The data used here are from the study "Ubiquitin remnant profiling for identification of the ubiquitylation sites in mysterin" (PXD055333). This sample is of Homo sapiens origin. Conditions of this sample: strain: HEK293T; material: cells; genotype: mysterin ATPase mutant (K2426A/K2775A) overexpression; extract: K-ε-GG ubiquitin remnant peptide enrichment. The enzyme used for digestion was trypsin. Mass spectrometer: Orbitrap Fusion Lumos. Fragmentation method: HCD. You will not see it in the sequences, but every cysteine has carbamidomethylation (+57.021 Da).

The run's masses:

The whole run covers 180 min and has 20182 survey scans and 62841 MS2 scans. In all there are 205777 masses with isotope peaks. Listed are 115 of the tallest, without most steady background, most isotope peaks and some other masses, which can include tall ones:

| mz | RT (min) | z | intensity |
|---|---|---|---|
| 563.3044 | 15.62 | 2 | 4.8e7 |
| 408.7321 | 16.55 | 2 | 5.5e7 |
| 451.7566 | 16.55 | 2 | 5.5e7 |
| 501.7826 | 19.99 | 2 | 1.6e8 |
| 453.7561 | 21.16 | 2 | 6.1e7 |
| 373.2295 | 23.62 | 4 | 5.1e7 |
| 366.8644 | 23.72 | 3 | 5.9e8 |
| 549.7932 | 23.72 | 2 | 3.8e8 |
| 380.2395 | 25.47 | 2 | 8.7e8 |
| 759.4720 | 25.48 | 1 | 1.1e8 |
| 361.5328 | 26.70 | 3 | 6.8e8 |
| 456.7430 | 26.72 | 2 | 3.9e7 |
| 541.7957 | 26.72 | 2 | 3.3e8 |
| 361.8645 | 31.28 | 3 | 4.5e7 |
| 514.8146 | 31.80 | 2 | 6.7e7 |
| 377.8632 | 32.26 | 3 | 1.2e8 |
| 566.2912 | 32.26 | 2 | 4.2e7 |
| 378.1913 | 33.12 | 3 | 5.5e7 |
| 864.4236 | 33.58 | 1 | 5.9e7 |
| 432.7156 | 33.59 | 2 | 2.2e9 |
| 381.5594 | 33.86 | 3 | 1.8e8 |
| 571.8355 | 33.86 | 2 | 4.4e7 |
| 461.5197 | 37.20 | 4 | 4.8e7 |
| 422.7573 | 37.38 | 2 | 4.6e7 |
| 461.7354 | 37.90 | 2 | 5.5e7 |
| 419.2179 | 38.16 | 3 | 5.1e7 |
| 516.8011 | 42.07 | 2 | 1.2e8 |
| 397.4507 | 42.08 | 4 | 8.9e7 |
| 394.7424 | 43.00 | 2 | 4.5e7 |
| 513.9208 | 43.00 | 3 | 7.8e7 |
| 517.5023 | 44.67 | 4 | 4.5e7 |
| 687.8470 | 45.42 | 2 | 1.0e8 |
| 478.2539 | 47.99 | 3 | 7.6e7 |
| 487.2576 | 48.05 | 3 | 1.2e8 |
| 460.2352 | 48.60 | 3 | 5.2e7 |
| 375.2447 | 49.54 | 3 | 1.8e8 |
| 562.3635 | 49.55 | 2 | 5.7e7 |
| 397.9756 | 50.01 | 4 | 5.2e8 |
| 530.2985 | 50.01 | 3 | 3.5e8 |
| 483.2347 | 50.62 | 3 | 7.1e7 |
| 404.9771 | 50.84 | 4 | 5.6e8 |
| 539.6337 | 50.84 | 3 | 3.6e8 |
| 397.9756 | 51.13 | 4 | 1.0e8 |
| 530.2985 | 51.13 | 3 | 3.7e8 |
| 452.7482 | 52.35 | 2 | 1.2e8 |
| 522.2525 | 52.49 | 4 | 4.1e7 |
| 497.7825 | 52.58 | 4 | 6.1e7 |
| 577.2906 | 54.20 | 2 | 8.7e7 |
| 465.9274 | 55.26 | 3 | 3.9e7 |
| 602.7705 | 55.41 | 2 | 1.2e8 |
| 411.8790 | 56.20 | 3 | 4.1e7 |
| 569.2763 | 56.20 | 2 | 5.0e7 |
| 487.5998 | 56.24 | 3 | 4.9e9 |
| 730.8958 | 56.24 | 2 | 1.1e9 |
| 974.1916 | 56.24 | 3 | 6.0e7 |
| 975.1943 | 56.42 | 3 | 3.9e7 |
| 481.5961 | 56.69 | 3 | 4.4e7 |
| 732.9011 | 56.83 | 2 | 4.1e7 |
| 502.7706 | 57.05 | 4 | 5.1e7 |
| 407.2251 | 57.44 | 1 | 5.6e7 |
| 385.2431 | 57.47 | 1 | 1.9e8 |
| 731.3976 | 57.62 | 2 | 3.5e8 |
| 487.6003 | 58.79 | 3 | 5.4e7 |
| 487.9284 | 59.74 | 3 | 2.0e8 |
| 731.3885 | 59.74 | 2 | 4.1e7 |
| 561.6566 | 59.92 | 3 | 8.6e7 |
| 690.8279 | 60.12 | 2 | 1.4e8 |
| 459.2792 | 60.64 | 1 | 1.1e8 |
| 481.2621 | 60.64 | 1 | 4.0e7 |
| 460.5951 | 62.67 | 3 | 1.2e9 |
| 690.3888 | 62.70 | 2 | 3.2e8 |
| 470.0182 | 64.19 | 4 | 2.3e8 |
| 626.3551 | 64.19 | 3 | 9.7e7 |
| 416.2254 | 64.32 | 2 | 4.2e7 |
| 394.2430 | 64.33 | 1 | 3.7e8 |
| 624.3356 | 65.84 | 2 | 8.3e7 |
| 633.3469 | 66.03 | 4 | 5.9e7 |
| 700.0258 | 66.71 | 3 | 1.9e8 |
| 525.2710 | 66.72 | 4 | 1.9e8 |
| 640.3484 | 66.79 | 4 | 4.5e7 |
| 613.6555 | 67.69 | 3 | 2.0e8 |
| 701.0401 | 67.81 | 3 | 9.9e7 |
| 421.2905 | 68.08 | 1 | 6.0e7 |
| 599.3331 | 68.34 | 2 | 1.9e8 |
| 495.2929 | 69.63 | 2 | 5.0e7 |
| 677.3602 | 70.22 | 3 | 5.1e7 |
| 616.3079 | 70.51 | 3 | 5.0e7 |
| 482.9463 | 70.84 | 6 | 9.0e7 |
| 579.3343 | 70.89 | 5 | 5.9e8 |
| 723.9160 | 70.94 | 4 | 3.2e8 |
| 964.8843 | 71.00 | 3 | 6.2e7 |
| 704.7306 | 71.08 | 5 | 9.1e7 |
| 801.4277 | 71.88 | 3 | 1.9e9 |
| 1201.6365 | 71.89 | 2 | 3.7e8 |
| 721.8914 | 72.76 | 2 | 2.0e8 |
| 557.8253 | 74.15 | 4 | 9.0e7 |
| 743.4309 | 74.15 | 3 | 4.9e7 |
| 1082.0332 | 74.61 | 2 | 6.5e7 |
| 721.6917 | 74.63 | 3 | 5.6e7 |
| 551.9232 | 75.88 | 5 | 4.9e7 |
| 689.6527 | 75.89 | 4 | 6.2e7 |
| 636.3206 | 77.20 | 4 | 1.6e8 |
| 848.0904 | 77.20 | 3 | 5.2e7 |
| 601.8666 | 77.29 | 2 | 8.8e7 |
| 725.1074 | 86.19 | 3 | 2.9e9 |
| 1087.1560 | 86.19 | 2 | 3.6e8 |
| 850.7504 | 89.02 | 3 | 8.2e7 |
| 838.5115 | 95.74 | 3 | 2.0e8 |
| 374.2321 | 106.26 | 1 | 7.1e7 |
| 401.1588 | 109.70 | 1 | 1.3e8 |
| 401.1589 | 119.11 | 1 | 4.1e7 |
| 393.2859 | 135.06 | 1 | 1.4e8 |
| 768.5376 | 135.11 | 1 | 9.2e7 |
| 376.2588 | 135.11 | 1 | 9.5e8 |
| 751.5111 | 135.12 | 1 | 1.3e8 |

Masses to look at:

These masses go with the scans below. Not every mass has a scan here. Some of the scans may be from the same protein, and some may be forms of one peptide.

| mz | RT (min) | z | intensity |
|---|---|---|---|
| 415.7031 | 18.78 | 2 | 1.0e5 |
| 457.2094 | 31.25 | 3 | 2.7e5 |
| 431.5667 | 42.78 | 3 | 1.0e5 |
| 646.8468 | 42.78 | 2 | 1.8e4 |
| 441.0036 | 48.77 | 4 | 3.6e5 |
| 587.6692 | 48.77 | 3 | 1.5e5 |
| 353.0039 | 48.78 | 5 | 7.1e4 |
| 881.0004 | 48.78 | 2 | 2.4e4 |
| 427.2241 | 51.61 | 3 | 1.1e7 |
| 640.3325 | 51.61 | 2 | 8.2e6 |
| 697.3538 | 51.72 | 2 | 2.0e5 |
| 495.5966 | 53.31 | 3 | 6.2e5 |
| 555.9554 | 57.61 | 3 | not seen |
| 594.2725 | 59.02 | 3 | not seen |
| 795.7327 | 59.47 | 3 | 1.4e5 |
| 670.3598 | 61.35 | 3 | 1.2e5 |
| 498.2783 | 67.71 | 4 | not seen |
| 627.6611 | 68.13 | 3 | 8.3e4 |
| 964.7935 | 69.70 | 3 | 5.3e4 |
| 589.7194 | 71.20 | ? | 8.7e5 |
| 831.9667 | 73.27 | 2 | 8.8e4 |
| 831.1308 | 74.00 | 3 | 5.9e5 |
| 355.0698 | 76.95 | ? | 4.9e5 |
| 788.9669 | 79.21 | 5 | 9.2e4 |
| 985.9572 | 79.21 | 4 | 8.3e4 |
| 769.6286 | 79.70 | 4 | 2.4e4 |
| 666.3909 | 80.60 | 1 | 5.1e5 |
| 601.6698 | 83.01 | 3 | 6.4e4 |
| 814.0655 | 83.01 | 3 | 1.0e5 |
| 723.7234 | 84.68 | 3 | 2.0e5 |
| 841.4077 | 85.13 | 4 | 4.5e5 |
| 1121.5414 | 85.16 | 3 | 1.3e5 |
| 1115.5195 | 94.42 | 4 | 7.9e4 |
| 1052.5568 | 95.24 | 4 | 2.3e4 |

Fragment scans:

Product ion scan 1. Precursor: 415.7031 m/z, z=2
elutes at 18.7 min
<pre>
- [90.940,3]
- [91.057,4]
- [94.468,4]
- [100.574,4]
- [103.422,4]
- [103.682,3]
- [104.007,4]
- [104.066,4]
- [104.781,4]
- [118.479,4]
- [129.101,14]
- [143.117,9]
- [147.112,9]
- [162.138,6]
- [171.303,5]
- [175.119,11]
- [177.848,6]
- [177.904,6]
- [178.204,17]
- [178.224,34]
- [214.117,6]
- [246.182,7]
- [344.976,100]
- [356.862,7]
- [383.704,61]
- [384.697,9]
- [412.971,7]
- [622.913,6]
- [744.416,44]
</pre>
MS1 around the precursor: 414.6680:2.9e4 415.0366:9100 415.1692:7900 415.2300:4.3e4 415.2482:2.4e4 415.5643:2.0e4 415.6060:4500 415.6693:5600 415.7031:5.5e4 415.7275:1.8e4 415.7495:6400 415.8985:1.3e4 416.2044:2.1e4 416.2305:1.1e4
Interpretation: unidentified

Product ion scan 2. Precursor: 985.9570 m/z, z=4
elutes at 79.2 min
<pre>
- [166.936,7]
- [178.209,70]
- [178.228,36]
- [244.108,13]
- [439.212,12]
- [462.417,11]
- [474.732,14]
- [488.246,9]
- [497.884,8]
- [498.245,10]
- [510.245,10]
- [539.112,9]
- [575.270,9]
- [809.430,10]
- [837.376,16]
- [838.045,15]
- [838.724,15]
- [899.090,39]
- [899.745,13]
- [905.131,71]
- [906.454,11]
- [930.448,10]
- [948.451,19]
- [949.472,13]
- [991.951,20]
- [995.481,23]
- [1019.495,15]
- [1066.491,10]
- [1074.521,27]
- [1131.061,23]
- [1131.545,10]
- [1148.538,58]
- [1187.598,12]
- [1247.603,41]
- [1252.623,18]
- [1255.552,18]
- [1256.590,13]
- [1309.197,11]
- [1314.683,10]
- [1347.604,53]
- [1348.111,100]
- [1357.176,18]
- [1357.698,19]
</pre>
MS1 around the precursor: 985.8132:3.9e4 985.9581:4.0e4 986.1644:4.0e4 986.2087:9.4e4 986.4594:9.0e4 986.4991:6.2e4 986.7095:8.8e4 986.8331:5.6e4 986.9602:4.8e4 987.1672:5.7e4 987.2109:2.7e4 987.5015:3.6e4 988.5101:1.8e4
Interpretation: RPFFEEAAAEVPSPDSEVSSYSSK[GG]YAPHSWPESR, good
Protein: Melanoma-associated antigen E1 (MAGEE1, Q9HCI5)
Interpreted peaks: 439.212: b7^2, 474.732: b8^2, 488.246: y4, 498.245: y8^2, 510.245: b9^2, 837.376: y21^3, 930.448: b8-H2O, 948.451: b8, 991.951: y16^2, 995.481: y8, 1019.495: b9, 1066.491: y9, 1148.538: b10, 1247.603: b11, 1255.552: y21^2, 1347.604: y23^2, 1348.111: b24-NH3^2

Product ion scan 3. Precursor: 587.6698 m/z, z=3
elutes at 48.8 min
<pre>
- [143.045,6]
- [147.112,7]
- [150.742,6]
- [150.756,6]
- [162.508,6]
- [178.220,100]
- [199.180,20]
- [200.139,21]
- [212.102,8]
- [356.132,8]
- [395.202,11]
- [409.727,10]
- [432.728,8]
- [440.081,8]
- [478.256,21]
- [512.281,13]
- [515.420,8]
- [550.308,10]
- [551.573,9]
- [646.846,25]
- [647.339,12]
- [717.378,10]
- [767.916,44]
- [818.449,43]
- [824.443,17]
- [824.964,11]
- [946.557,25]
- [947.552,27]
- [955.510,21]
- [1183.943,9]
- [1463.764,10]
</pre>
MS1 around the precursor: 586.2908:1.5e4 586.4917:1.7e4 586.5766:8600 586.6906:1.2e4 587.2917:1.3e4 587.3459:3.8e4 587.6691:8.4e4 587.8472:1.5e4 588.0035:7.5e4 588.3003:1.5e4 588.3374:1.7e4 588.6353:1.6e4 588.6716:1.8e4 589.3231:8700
Interpretation: ILK[GG]SLHHPNIVGYR, good
Protein: Lymphokine-activated killer T-cell-originated protein kinase (PBK, Q96KB5)
Interpreted peaks: 199.180: a2, 212.102: PN internal, 395.202: y3, 409.727: y7^2, 478.256: y8^2, 512.281: b8-NH3^2, 646.846: y11^2, 767.916: y12^2, 818.449: y7, 824.443: y13^2, 955.510: y8

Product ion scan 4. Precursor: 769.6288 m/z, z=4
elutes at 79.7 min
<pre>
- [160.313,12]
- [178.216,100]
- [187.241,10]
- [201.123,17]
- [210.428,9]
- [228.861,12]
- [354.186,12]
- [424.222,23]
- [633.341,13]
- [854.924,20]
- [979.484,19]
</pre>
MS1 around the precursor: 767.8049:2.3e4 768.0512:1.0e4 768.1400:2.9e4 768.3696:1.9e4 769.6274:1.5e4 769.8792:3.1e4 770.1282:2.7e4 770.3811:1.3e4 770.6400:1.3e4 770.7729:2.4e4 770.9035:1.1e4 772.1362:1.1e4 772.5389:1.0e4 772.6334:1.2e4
Interpretation: EVTEFGNKYWLMLNEK[GG]EAQQVYGGK, tentative / EVTEFGNK[GG]YWLMLNEKEAQQVYGGK, speculative
Protein: Prostaglandin E synthase 2 (PTGES2, Q9H7Z7), if the peptide is right
Interpreted peaks for the first candidate: 201.123: a2, 424.222: y4, 854.924: y14^2, 979.484: y9

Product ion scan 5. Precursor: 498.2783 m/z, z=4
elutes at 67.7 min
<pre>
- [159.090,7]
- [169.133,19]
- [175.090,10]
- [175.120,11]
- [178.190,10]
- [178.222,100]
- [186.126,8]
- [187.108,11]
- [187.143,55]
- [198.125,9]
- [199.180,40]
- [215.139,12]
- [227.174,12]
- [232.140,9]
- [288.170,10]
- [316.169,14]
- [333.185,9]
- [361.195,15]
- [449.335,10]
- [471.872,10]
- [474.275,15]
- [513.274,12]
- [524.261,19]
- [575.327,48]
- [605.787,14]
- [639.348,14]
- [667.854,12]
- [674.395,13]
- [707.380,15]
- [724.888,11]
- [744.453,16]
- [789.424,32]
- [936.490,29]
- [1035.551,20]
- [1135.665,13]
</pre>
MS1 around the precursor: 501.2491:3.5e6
Interpretation: ILMAINGK[GG]VFDVTK[GG]GR, good
Protein: Membrane-associated progesterone receptor component 1 (PGRMC1, O00264)
Interpreted peaks: 175.120: y1, 199.180: a2, 227.174: b2, 232.140: y2, 288.170: y4^2, 316.169: LMA internal, 474.275: y3, 513.274: NGK[GG]V internal, 575.327: y4, 639.348: y9^2, 667.854: y10^2, 674.395: y5, 724.888: y11^2, 789.424: y6, 936.490: y7, 1035.551: y8

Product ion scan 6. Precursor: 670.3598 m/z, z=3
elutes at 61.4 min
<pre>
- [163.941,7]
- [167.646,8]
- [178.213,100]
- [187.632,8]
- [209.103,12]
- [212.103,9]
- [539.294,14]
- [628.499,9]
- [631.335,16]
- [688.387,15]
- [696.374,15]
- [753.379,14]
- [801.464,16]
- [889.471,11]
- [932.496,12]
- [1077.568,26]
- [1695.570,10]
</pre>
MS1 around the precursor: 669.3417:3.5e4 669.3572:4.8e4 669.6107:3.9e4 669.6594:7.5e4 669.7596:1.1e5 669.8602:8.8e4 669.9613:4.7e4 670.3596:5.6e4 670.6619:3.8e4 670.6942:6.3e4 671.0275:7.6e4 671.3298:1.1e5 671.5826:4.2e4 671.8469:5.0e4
Interpretation: FK[GG]GQILMPNIGYGSNKK, good
Protein: Large ribosomal subunit protein eL32 (RPL32, P62910)
Interpreted peaks: 539.294: y10^2, 688.387: b5, 696.374: y6, 753.379: y7, 801.464: b6, 932.496: b7, 1077.568: y10

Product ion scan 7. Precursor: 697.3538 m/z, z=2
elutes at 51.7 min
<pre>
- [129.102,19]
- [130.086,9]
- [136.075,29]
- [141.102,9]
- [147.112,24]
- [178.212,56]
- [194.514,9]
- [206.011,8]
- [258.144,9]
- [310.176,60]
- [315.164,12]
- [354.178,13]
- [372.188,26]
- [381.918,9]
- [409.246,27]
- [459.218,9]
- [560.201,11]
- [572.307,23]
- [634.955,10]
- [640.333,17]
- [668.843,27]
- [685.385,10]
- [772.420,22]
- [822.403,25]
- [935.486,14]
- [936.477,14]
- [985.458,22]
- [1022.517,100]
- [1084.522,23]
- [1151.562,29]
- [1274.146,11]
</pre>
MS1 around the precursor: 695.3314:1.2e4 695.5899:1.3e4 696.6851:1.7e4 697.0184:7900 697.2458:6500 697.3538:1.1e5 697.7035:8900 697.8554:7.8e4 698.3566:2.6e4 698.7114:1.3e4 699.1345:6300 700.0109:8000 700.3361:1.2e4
Interpretation: K[GG]ESYSIYVYK, firm
Protein: Histone H2B type 1-J (H2BC11, P06899) (or a close relative)
Interpreted peaks: 129.102: y1-H2O, 130.086: y1-NH3, 136.075: imm(Y), 147.112: y1, 310.176: y2, 354.178: b2-H2O, 372.188: b2, 409.246: y3, 459.218: b3, 572.307: y4, 685.385: y5, 772.420: y6, 822.403: b6, 935.486: y7, 985.458: b7, 1022.517: y8, 1084.522: b8, 1151.562: y9

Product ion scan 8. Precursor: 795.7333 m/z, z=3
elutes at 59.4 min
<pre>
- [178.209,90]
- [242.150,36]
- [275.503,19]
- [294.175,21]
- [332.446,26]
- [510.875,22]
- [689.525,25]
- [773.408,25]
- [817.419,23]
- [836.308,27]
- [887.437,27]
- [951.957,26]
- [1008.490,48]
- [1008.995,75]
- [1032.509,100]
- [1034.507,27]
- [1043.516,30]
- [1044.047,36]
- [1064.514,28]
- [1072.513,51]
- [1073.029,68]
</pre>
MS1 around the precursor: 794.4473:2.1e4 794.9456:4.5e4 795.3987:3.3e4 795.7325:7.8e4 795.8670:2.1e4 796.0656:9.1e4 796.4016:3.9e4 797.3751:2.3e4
Interpretation: IQQIEK[GG]DRGEWDSLTPEAR, good
Protein: Ubiquitin conjugation factor E4 A (UBE4A, Q14139)
Interpreted peaks: 242.150: b2, 773.408: y7, 887.437: y14^2, 951.957: y15^2, 1008.490: y16^2, 1008.995: y16^2 M+1, 1072.513: y17^2

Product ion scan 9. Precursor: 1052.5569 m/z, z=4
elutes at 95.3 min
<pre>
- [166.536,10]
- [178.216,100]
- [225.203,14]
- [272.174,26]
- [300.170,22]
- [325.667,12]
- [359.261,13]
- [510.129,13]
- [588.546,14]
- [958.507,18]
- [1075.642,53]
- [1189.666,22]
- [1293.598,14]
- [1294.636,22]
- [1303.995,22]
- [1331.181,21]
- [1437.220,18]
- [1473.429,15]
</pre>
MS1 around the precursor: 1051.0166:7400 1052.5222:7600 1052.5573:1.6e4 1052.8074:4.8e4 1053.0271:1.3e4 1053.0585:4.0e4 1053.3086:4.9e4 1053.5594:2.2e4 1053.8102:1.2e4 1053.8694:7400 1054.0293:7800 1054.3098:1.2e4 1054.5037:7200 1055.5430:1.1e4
Interpretation: WLIGGGREPQGLAEK[GG]SPLQTIGEEQTQNPYTELLVLK, tentative
Protein: WD repeat-containing protein 41 (WDR41, Q9HAD4), if the peptide is right
Interpreted peaks: 272.174: a2, 300.170: b2, 359.261: y3, 1075.642: y9, 1189.666: y10, 1331.181: b24^2, 1437.220: b26-NH3^2

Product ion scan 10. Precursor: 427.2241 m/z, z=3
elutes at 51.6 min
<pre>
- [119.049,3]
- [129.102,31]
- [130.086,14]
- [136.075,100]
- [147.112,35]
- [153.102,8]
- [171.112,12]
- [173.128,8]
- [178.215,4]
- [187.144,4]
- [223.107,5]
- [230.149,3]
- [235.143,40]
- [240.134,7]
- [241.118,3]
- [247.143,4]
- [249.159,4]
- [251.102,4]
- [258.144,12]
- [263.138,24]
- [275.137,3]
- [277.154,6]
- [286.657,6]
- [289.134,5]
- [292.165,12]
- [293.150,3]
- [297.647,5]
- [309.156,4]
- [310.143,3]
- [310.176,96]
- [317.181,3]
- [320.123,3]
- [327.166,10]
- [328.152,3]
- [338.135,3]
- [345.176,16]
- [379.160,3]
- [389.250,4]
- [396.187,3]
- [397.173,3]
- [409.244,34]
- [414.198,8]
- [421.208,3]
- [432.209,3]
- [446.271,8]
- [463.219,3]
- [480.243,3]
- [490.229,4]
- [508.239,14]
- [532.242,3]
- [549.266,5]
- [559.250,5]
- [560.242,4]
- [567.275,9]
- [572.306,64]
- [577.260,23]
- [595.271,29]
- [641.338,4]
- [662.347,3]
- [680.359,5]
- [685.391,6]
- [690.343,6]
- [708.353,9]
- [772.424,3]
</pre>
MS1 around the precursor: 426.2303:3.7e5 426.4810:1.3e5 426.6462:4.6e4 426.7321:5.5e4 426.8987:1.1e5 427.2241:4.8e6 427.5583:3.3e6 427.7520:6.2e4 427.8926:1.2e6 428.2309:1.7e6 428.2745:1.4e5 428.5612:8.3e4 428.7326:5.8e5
Against scan 7, this peptide measures about 114.04 Da lighter. Recurring here: scan 7's y1, y2, y3, y4, y5 and y6. Shifted by that mass: scan 7's b2 to 258.144, b3 to 345.176, b6 to 708.353.
Interpretation: KESYSIYVYK, firm
Protein: Histone H2B type 1-J (H2BC11, P06899) (or a close relative)
Interpreted peaks: 129.102: y1-H2O, 130.086: y1-NH3, 136.075: imm(Y), 147.112: y1, 223.107: SY-CO internal, 230.149: a2, 235.143: YV-CO internal, 240.134: b2-H2O, 241.118: b2-NH3, 249.159: IY-CO internal, 251.102: SY internal, 258.144: b2, 263.138: YV internal, 277.154: IY internal, 286.657: y4^2, 289.134: b5-H2O^2, 292.165: y2-H2O, 293.150: y2-NH3, 310.176: y2, 317.181: a3, 320.123: SYS-H2O internal, 327.166: b3-H2O, 328.152: b3-NH3, 338.135: SYS internal, 345.176: b3, 409.244: y3, 480.243: a4, 490.229: b4-H2O, 508.239: b4, 567.275: b9^2, 572.306: y4, 577.260: b5-H2O, 595.271: b5, 680.359: a6, 685.391: y5, 690.343: b6-H2O, 708.353: b6, 772.424: y6

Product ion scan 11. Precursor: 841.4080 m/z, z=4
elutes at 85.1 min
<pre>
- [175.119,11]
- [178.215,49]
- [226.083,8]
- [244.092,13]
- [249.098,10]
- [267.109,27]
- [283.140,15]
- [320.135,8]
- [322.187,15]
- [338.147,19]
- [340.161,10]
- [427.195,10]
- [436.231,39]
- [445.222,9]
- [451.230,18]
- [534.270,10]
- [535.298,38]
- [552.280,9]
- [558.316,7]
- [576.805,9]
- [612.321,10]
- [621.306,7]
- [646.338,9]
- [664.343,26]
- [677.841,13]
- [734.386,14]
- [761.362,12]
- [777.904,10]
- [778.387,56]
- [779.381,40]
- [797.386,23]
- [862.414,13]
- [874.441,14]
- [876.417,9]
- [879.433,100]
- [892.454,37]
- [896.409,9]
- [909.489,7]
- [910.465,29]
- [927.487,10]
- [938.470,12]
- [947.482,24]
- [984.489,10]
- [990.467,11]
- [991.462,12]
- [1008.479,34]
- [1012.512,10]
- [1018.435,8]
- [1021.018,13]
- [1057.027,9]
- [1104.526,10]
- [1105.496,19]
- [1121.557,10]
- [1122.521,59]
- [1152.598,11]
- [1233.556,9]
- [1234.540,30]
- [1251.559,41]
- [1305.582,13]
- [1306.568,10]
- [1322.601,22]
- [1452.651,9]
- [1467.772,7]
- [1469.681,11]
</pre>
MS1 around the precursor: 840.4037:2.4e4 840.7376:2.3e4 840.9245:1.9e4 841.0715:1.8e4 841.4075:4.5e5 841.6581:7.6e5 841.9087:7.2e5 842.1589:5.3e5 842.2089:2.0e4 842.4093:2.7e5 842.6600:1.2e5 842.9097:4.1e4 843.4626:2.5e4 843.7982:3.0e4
Interpretation: EHALTSGTIK[GG]AMLSGPGQFAENETNEVNFR, good
Protein: Elongin-C (ELOC, Q15369)
Interpreted peaks: 175.119: y1, 226.083: EN-H2O internal, 244.092: EN internal, 249.098: b2-H2O, 267.109: b2, 283.140: PGQ internal, 320.135: b3-H2O, 322.187: y2, 338.147: b3, 340.161: GPGQ internal, 436.231: y3, 445.222: K[GG]AM internal, 451.230: b4, 534.270: b5-H2O, 535.298: y4, 552.280: b5, 576.805: b10^2, 612.321: b11^2, 621.306: b6-H2O, 646.338: y5-H2O, 664.343: y5, 677.841: b12^2, 734.386: b13^2, 761.362: y6-NH3, 777.904: b14^2, 778.387: y6, 797.386: b8, 862.414: b24^3, 874.441: b17-H2O^2, 879.433: y7, 892.454: b9-H2O, 896.409: y16-NH3^2, 910.465: b9, 938.470: b18-H2O^2, 947.482: b18^2, 990.467: y8-H2O, 991.462: y8-NH3, 1008.479: y8, 1012.512: b19-NH3^2, 1021.018: b19^2, 1105.496: y9-NH3, 1122.521: y9, 1152.598: b10, 1233.556: y10-H2O, 1234.540: y10-NH3, 1251.559: y10, 1305.582: y11-NH3, 1322.601: y11, 1452.651: y12-NH3, 1467.772: b13, 1469.681: y12

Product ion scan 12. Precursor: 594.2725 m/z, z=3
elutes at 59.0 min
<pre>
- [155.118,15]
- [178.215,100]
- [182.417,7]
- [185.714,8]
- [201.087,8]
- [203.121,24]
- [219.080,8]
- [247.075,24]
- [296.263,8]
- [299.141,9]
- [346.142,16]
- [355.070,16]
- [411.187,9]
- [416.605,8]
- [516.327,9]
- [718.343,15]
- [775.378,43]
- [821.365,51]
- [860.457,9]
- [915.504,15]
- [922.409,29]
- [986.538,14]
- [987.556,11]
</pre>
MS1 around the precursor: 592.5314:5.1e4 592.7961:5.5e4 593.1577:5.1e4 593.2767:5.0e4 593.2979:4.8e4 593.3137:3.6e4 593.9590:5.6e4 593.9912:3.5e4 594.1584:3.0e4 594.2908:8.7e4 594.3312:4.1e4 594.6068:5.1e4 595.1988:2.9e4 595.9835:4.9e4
Interpretation: MDVVDGK[GG]TPMSAEMR, good
Protein: Pannexin-1 (PANX1, Q96RD7)
Interpreted peaks: 219.080: a2, 247.075: b2, 346.142: b3, 411.187: y7^2, 718.343: y12^2, 821.365: y7, 922.409: y8

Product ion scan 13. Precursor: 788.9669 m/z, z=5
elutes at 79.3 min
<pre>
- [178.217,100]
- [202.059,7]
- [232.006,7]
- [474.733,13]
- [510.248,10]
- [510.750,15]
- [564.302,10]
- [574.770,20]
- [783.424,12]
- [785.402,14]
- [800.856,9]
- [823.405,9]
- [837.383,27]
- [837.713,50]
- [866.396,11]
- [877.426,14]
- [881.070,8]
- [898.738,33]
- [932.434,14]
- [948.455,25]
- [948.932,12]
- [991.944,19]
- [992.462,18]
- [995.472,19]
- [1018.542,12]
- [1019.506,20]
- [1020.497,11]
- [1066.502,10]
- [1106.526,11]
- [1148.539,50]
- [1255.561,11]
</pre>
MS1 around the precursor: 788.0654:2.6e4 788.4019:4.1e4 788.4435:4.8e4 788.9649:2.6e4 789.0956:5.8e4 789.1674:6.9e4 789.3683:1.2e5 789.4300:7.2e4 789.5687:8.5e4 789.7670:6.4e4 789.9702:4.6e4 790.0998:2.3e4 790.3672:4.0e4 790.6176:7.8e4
Same neutral mass as scan 2, in a different charge state and at about the same time. Shared peaks include scan 2's b9, b9^2, b10, y8, y9, y16^2, y21^2 and y21^3.
Interpretation: RPFFEEAAAEVPSPDSEVSSYSSK[GG]YAPHSWPESR, good
Protein: Melanoma-associated antigen E1 (MAGEE1, Q9HCI5)
Interpreted peaks: 474.733: b8^2, 510.248: b9^2, 574.770: b10^2, 823.405: y13^2, 837.383: y21^3, 837.713: y21^3 M+1, 866.396: y22^3, 877.426: b7, 898.738: y23^3, 948.455: b8, 991.944: y16^2, 995.472: y8, 1019.506: b9, 1066.502: y9, 1148.539: b10, 1255.561: y21^2

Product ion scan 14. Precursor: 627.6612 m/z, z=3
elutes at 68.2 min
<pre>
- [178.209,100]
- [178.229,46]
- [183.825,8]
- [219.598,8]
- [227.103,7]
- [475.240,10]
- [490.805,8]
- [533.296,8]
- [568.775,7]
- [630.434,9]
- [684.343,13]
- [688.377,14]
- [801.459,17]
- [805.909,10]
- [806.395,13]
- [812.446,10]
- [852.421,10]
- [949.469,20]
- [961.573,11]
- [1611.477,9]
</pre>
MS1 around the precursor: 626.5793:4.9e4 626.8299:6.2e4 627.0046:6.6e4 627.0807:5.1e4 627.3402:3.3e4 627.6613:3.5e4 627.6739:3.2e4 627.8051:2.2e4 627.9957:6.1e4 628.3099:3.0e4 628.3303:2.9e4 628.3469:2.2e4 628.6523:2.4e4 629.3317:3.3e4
Against scan 6, the neutral mass is about 128.10 Da lighter. Recurring here: that scan's b5 and b6. Moved by the same mass, divided by the ion's charge: scan 6's y10 to 949.469 (y9 here), y10^2 to 475.240 (y9^2 here).
Interpretation: FK[GG]GQILMPNIGYGSNK, good
Protein: Large ribosomal subunit protein eL32 (RPL32, P62910)
Interpreted peaks: 475.240: y9^2, 688.377: b5, 801.459: b6, 852.421: y8, 949.469: y9

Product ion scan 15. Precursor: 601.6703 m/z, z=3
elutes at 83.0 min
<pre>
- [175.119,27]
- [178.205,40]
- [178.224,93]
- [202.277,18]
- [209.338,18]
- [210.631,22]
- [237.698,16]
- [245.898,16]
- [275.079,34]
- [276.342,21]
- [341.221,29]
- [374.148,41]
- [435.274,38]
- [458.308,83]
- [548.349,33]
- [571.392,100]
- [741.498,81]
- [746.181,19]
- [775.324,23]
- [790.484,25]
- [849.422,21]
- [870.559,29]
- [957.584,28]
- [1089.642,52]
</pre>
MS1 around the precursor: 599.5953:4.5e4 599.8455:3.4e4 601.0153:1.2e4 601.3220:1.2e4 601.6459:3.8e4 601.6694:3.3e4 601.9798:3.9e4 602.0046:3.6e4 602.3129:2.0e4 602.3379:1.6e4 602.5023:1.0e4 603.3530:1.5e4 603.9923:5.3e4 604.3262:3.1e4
Interpretation: NCVVAAVGK[GG]ELIIFR, firm
Protein: WD repeat-containing protein 41 (WDR41, Q9HAD4)
Interpreted peaks: 175.119: y1, 275.079: b2, 341.221: VVAA internal, 374.148: b3, 435.274: y3, 548.349: y4, 790.484: y6, 1089.642: y8

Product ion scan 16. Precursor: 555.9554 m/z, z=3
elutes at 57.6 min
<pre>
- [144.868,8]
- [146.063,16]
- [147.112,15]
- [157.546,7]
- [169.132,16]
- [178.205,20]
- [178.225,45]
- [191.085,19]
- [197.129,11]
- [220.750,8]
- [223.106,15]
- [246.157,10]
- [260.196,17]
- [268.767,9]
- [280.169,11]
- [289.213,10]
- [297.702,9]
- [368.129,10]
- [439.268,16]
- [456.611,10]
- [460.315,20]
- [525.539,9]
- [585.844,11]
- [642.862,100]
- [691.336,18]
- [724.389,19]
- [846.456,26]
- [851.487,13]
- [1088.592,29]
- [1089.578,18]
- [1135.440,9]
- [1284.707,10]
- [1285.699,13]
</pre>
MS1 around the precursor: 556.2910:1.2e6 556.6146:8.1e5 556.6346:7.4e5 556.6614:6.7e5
Interpretation: MSYPVK[GG]EQESILK, firm
Protein: Solute carrier family 35 member F5 (SLC35F5, Q8WV83)
Interpreted peaks: 147.112: y1, 169.132: PV-CO internal, 191.085: a2, 197.129: PV internal, 260.196: y2, 439.268: PVK[GG] internal, 460.315: y4, 642.862: y10^2, 724.389: y11^2, 846.456: y7, 1088.592: y8, 1284.707: y10

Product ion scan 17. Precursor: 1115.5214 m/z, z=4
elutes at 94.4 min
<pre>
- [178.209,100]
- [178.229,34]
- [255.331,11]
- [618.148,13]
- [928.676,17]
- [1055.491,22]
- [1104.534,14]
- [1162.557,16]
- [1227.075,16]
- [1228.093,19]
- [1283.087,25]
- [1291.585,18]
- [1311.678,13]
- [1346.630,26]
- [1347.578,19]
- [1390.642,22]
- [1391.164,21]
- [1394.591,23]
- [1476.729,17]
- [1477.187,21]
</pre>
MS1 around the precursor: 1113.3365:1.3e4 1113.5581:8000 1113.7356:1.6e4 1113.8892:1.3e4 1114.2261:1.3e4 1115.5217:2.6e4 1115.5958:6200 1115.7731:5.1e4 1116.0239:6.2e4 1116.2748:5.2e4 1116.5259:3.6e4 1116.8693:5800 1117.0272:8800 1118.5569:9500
Interpretation: EALKDEYDDLSDLTAAQQETLSDWESQFTFK[GG]YHHVGK, tentative / EALKDEYDDLSDLTAAQQETLSDWESQFTFKYHHVGK[GG], speculative
Protein: Membrane-associated progesterone receptor component 1 (PGRMC1, O00264), if the peptide is right
Interpreted peaks for the first candidate: 1055.491: y16^2, 1162.557: y18^2, 1227.075: y19^2, 1346.630: y21-NH3^2, 1390.642: y22^2, 1394.591: b12

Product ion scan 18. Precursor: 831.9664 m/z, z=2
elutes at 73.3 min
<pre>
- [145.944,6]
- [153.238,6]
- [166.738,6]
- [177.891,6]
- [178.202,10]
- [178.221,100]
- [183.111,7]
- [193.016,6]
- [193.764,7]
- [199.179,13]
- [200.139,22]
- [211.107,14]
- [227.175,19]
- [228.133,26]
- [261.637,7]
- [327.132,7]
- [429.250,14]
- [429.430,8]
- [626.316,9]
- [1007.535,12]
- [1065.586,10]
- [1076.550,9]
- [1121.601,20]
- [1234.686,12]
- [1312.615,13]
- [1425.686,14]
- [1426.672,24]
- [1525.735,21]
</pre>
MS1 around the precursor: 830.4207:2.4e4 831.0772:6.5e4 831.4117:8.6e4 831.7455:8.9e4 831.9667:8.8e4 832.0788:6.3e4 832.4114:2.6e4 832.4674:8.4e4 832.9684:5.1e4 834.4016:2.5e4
Interpretation: ILMAINGK[GG]VFDVTK, tentative / ILMAINGKVFDVTK[GG], speculative
Protein: Membrane-associated progesterone receptor component 1 (PGRMC1, O00264)
Interpreted peaks for the first candidate: 199.179: a2, 227.175: b2, 429.250: b4, 1007.535: y8, 1121.601: y9, 1234.686: y10

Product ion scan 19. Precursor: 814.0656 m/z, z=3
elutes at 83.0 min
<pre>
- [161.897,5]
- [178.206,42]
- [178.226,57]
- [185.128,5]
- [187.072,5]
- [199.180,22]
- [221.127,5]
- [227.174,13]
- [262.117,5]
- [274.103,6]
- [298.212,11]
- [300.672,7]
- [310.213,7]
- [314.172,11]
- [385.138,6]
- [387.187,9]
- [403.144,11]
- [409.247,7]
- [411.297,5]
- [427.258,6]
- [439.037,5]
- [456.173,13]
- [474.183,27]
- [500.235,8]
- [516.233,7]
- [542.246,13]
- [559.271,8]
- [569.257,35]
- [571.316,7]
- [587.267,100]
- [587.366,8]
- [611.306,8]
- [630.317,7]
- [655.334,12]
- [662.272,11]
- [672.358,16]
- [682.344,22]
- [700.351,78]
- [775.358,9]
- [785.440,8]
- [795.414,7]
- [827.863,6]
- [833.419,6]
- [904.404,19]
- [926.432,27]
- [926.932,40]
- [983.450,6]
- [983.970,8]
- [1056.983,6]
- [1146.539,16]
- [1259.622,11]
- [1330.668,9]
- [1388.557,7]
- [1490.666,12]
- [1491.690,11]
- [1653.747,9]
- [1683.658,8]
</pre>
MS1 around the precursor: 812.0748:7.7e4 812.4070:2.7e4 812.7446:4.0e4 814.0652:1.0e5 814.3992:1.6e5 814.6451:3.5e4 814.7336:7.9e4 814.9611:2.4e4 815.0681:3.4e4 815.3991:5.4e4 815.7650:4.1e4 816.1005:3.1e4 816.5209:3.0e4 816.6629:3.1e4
Interpretation: LLTFNPTYCALK[GG]ELNDEER, firm
Protein: Ubiquitin conjugation factor E4 A (UBE4A, Q14139)
Interpreted peaks: 199.180: a2, 227.174: b2, 310.213: b3-H2O, 571.316: b5-H2O, 630.317: y9^2, 662.272: y5, 775.358: y6, 833.419: b13^2, 904.404: y7, 926.432: y14^2, 926.932: y14^2 M+1, 983.450: y15^2, 1056.983: y16^2, 1146.539: y8, 1259.622: y9, 1330.668: y10, 1490.666: y11, 1653.747: y12

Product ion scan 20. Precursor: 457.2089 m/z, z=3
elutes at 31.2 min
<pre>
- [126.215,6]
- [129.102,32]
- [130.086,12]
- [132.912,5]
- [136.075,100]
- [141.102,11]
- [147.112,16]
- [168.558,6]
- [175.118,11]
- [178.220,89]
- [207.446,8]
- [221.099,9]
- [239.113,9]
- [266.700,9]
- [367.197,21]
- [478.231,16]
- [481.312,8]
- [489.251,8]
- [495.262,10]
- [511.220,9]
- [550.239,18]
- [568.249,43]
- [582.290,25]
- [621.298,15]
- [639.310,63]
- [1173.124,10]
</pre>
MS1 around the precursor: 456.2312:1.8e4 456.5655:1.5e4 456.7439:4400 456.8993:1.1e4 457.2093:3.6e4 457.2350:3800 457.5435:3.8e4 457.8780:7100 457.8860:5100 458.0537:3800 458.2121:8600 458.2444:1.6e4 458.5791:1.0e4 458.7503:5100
Interpretation: THSQGGYGSQGYK, firm
Protein: Phenylalanine--tRNA ligase alpha subunit (FARSA, Q9Y285)
Interpreted peaks: 129.102: y1-H2O, 130.086: y1-NH3, 136.075: imm(Y), 147.112: y1, 221.099: b2-H2O, 239.113: b2, 367.197: y3, 478.231: y4-NH3, 495.262: y4, 511.220: b5, 550.239: b6-H2O, 568.249: b6, 582.290: y5, 621.298: y6-H2O, 639.310: y6

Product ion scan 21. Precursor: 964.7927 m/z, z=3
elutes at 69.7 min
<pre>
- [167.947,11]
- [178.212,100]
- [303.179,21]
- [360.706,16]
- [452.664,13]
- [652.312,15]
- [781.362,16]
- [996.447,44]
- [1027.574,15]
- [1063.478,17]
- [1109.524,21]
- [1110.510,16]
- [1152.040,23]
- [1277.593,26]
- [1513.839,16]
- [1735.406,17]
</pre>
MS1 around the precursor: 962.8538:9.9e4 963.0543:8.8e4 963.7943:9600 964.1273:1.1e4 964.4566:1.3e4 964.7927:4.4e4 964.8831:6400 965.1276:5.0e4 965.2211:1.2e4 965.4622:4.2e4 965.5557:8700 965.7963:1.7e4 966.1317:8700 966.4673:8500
Interpretation: LGEYEDVSRVEK[GG]YTISQEAYDQR, good
Protein: Tubulin-folding cofactor B (TBCB, Q99426)
Interpreted peaks: 303.179: y2, 652.312: y5, 781.362: y6, 996.447: y8, 1109.524: y9, 1277.593: b11

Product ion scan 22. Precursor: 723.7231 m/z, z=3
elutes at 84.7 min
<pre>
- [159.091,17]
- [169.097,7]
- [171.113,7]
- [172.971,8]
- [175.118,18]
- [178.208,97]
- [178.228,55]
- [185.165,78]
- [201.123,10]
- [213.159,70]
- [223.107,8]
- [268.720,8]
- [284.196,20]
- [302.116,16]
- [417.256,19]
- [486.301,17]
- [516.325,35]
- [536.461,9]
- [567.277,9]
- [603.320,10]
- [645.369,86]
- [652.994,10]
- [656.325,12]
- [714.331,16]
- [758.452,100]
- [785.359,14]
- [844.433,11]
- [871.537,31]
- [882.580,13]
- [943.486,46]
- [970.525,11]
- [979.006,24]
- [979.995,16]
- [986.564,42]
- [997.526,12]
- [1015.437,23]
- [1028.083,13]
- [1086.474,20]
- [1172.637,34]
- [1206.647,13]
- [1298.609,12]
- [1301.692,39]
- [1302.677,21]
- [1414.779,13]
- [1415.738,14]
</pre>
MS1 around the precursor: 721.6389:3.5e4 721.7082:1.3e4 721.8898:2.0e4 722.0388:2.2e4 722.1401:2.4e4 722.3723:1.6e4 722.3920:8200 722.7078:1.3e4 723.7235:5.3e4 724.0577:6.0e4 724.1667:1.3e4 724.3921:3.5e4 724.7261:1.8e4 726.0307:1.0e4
Interpretation: LVAPTEGSLEWDILEVK[GG]R, firm
Protein: WD repeat-containing protein 41 (WDR41, Q9HAD4)
Interpreted peaks: 159.091: imm(W), 169.097: AP internal, 171.113: VA internal, 175.118: y1, 185.165: a2, 201.123: SL internal, 213.159: b2, 284.196: b3, 302.116: WD internal, 417.256: y2, 516.325: y3, 645.369: y4, 758.452: y5, 844.433: y13^2, 871.537: y6, 943.486: y15^2, 979.006: y16^2, 986.564: y7, 997.526: b10, 1172.637: y8, 1301.692: y9, 1414.779: y10

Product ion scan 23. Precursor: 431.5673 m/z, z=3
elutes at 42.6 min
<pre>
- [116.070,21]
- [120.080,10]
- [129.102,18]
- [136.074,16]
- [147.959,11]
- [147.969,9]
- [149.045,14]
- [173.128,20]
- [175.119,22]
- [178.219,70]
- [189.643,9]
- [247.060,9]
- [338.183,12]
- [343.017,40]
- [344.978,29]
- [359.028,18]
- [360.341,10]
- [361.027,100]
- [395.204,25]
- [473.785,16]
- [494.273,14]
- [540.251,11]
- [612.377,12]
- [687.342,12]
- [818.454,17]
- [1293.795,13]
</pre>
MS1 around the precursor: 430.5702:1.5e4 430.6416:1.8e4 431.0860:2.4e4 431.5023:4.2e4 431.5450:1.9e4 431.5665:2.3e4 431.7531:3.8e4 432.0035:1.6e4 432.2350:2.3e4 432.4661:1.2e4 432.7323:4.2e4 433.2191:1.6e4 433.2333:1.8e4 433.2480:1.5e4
Interpretation: SLHHPNIVGYR, firm
Protein: Lymphokine-activated killer T-cell-originated protein kinase (PBK, Q96KB5)
Interpreted peaks: 136.074: imm(Y), 173.128: a2, 175.119: y1, 338.183: b3, 395.204: y3, 494.273: y4, 818.454: y7

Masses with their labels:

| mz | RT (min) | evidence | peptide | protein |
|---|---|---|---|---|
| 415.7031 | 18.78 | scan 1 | unlabelled | - |
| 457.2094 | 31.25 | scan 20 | THSQGGYGSQGYK | FARSA |
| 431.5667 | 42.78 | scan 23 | SLHHPNIVGYR | PBK |
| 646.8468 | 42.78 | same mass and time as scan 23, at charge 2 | SLHHPNIVGYR | PBK |
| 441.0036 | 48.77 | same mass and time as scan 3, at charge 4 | ILK[GG]SLHHPNIVGYR | PBK |
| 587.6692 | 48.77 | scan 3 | ILK[GG]SLHHPNIVGYR | PBK |
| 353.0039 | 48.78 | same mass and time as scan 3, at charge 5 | ILK[GG]SLHHPNIVGYR | PBK |
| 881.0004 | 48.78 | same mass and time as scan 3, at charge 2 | ILK[GG]SLHHPNIVGYR | PBK |
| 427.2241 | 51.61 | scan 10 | KESYSIYVYK | H2BC11 (or a close relative) |
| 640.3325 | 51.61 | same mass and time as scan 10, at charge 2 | KESYSIYVYK | H2BC11 (or a close relative) |
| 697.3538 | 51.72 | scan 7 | K[GG]ESYSIYVYK | H2BC11 (or a close relative) |
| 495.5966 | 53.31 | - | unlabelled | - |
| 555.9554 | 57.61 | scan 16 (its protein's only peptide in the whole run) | MSYPVK[GG]EQESILK | SLC35F5 (rests on one peptide) |
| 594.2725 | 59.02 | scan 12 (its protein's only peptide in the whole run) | MDVVDGK[GG]TPMSAEMR | PANX1 (rests on one peptide) |
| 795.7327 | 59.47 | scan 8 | IQQIEK[GG]DRGEWDSLTPEAR | UBE4A |
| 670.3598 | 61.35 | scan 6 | FK[GG]GQILMPNIGYGSNKK | RPL32 |
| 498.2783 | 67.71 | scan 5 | ILMAINGK[GG]VFDVTK[GG]GR | PGRMC1 |
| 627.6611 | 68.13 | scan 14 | FK[GG]GQILMPNIGYGSNK | RPL32 |
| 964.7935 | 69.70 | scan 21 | LGEYEDVSRVEK[GG]YTISQEAYDQR | TBCB |
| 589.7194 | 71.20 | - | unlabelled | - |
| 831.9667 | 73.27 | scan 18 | ILMAINGK[GG]VFDVTK (site uncertain) | PGRMC1 |
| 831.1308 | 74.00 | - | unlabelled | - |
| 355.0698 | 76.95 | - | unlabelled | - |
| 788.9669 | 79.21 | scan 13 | RPFFEEAAAEVPSPDSEVSSYSSK[GG]YAPHSWPESR | MAGEE1 |
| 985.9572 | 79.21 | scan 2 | RPFFEEAAAEVPSPDSEVSSYSSK[GG]YAPHSWPESR | MAGEE1 |
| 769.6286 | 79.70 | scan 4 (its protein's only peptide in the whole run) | EVTEFGNKYWLMLNEK[GG]EAQQVYGGK (only a guess) | PTGES2, if the peptide is right (rests on one peptide) |
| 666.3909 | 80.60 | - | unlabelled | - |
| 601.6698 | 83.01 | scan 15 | NCVVAAVGK[GG]ELIIFR | WDR41 |
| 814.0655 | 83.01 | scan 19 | LLTFNPTYCALK[GG]ELNDEER | UBE4A |
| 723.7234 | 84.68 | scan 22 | LVAPTEGSLEWDILEVK[GG]R | WDR41 |
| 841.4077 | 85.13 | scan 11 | EHALTSGTIK[GG]AMLSGPGQFAENETNEVNFR | ELOC |
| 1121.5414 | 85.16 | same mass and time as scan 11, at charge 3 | EHALTSGTIK[GG]AMLSGPGQFAENETNEVNFR | ELOC |
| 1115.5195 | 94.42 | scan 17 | EALKDEYDDLSDLTAAQQETLSDWESQFTFK[GG]YHHVGK (only a guess) | PGRMC1, if the peptide is right |
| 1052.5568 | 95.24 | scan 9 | WLIGGGREPQGLAEK[GG]SPLQTIGEEQTQNPYTELLVLK (uncertain) | WDR41, if the peptide is right |

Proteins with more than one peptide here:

- Scans 3 and 23: 2 peptides of Lymphokine-activated killer T-cell-originated protein kinase (PBK, Q96KB5). These scans cover residues 88-101 of its 322 residues.
- Scans 5 and 18: 2 peptides of Membrane-associated progesterone receptor component 1 (PGRMC1, O00264). These scans cover residues 89-104 of its 195 residues. Scan 17 may belong here too.
- Scans 6 and 14: 2 peptides of Large ribosomal subunit protein eL32 (RPL32, P62910). These scans cover residues 49-65 of its 135 residues.
- Scans 8 and 19: 2 peptides of Ubiquitin conjugation factor E4 A (UBE4A, Q14139). These scans cover residues 457-475 and 811-829 of its 1066 residues.
- Scans 15 and 22: 2 peptides of WD repeat-containing protein 41 (WDR41, Q9HAD4). These scans cover residues 185-217 of its 459 residues. Scan 9 may belong here too.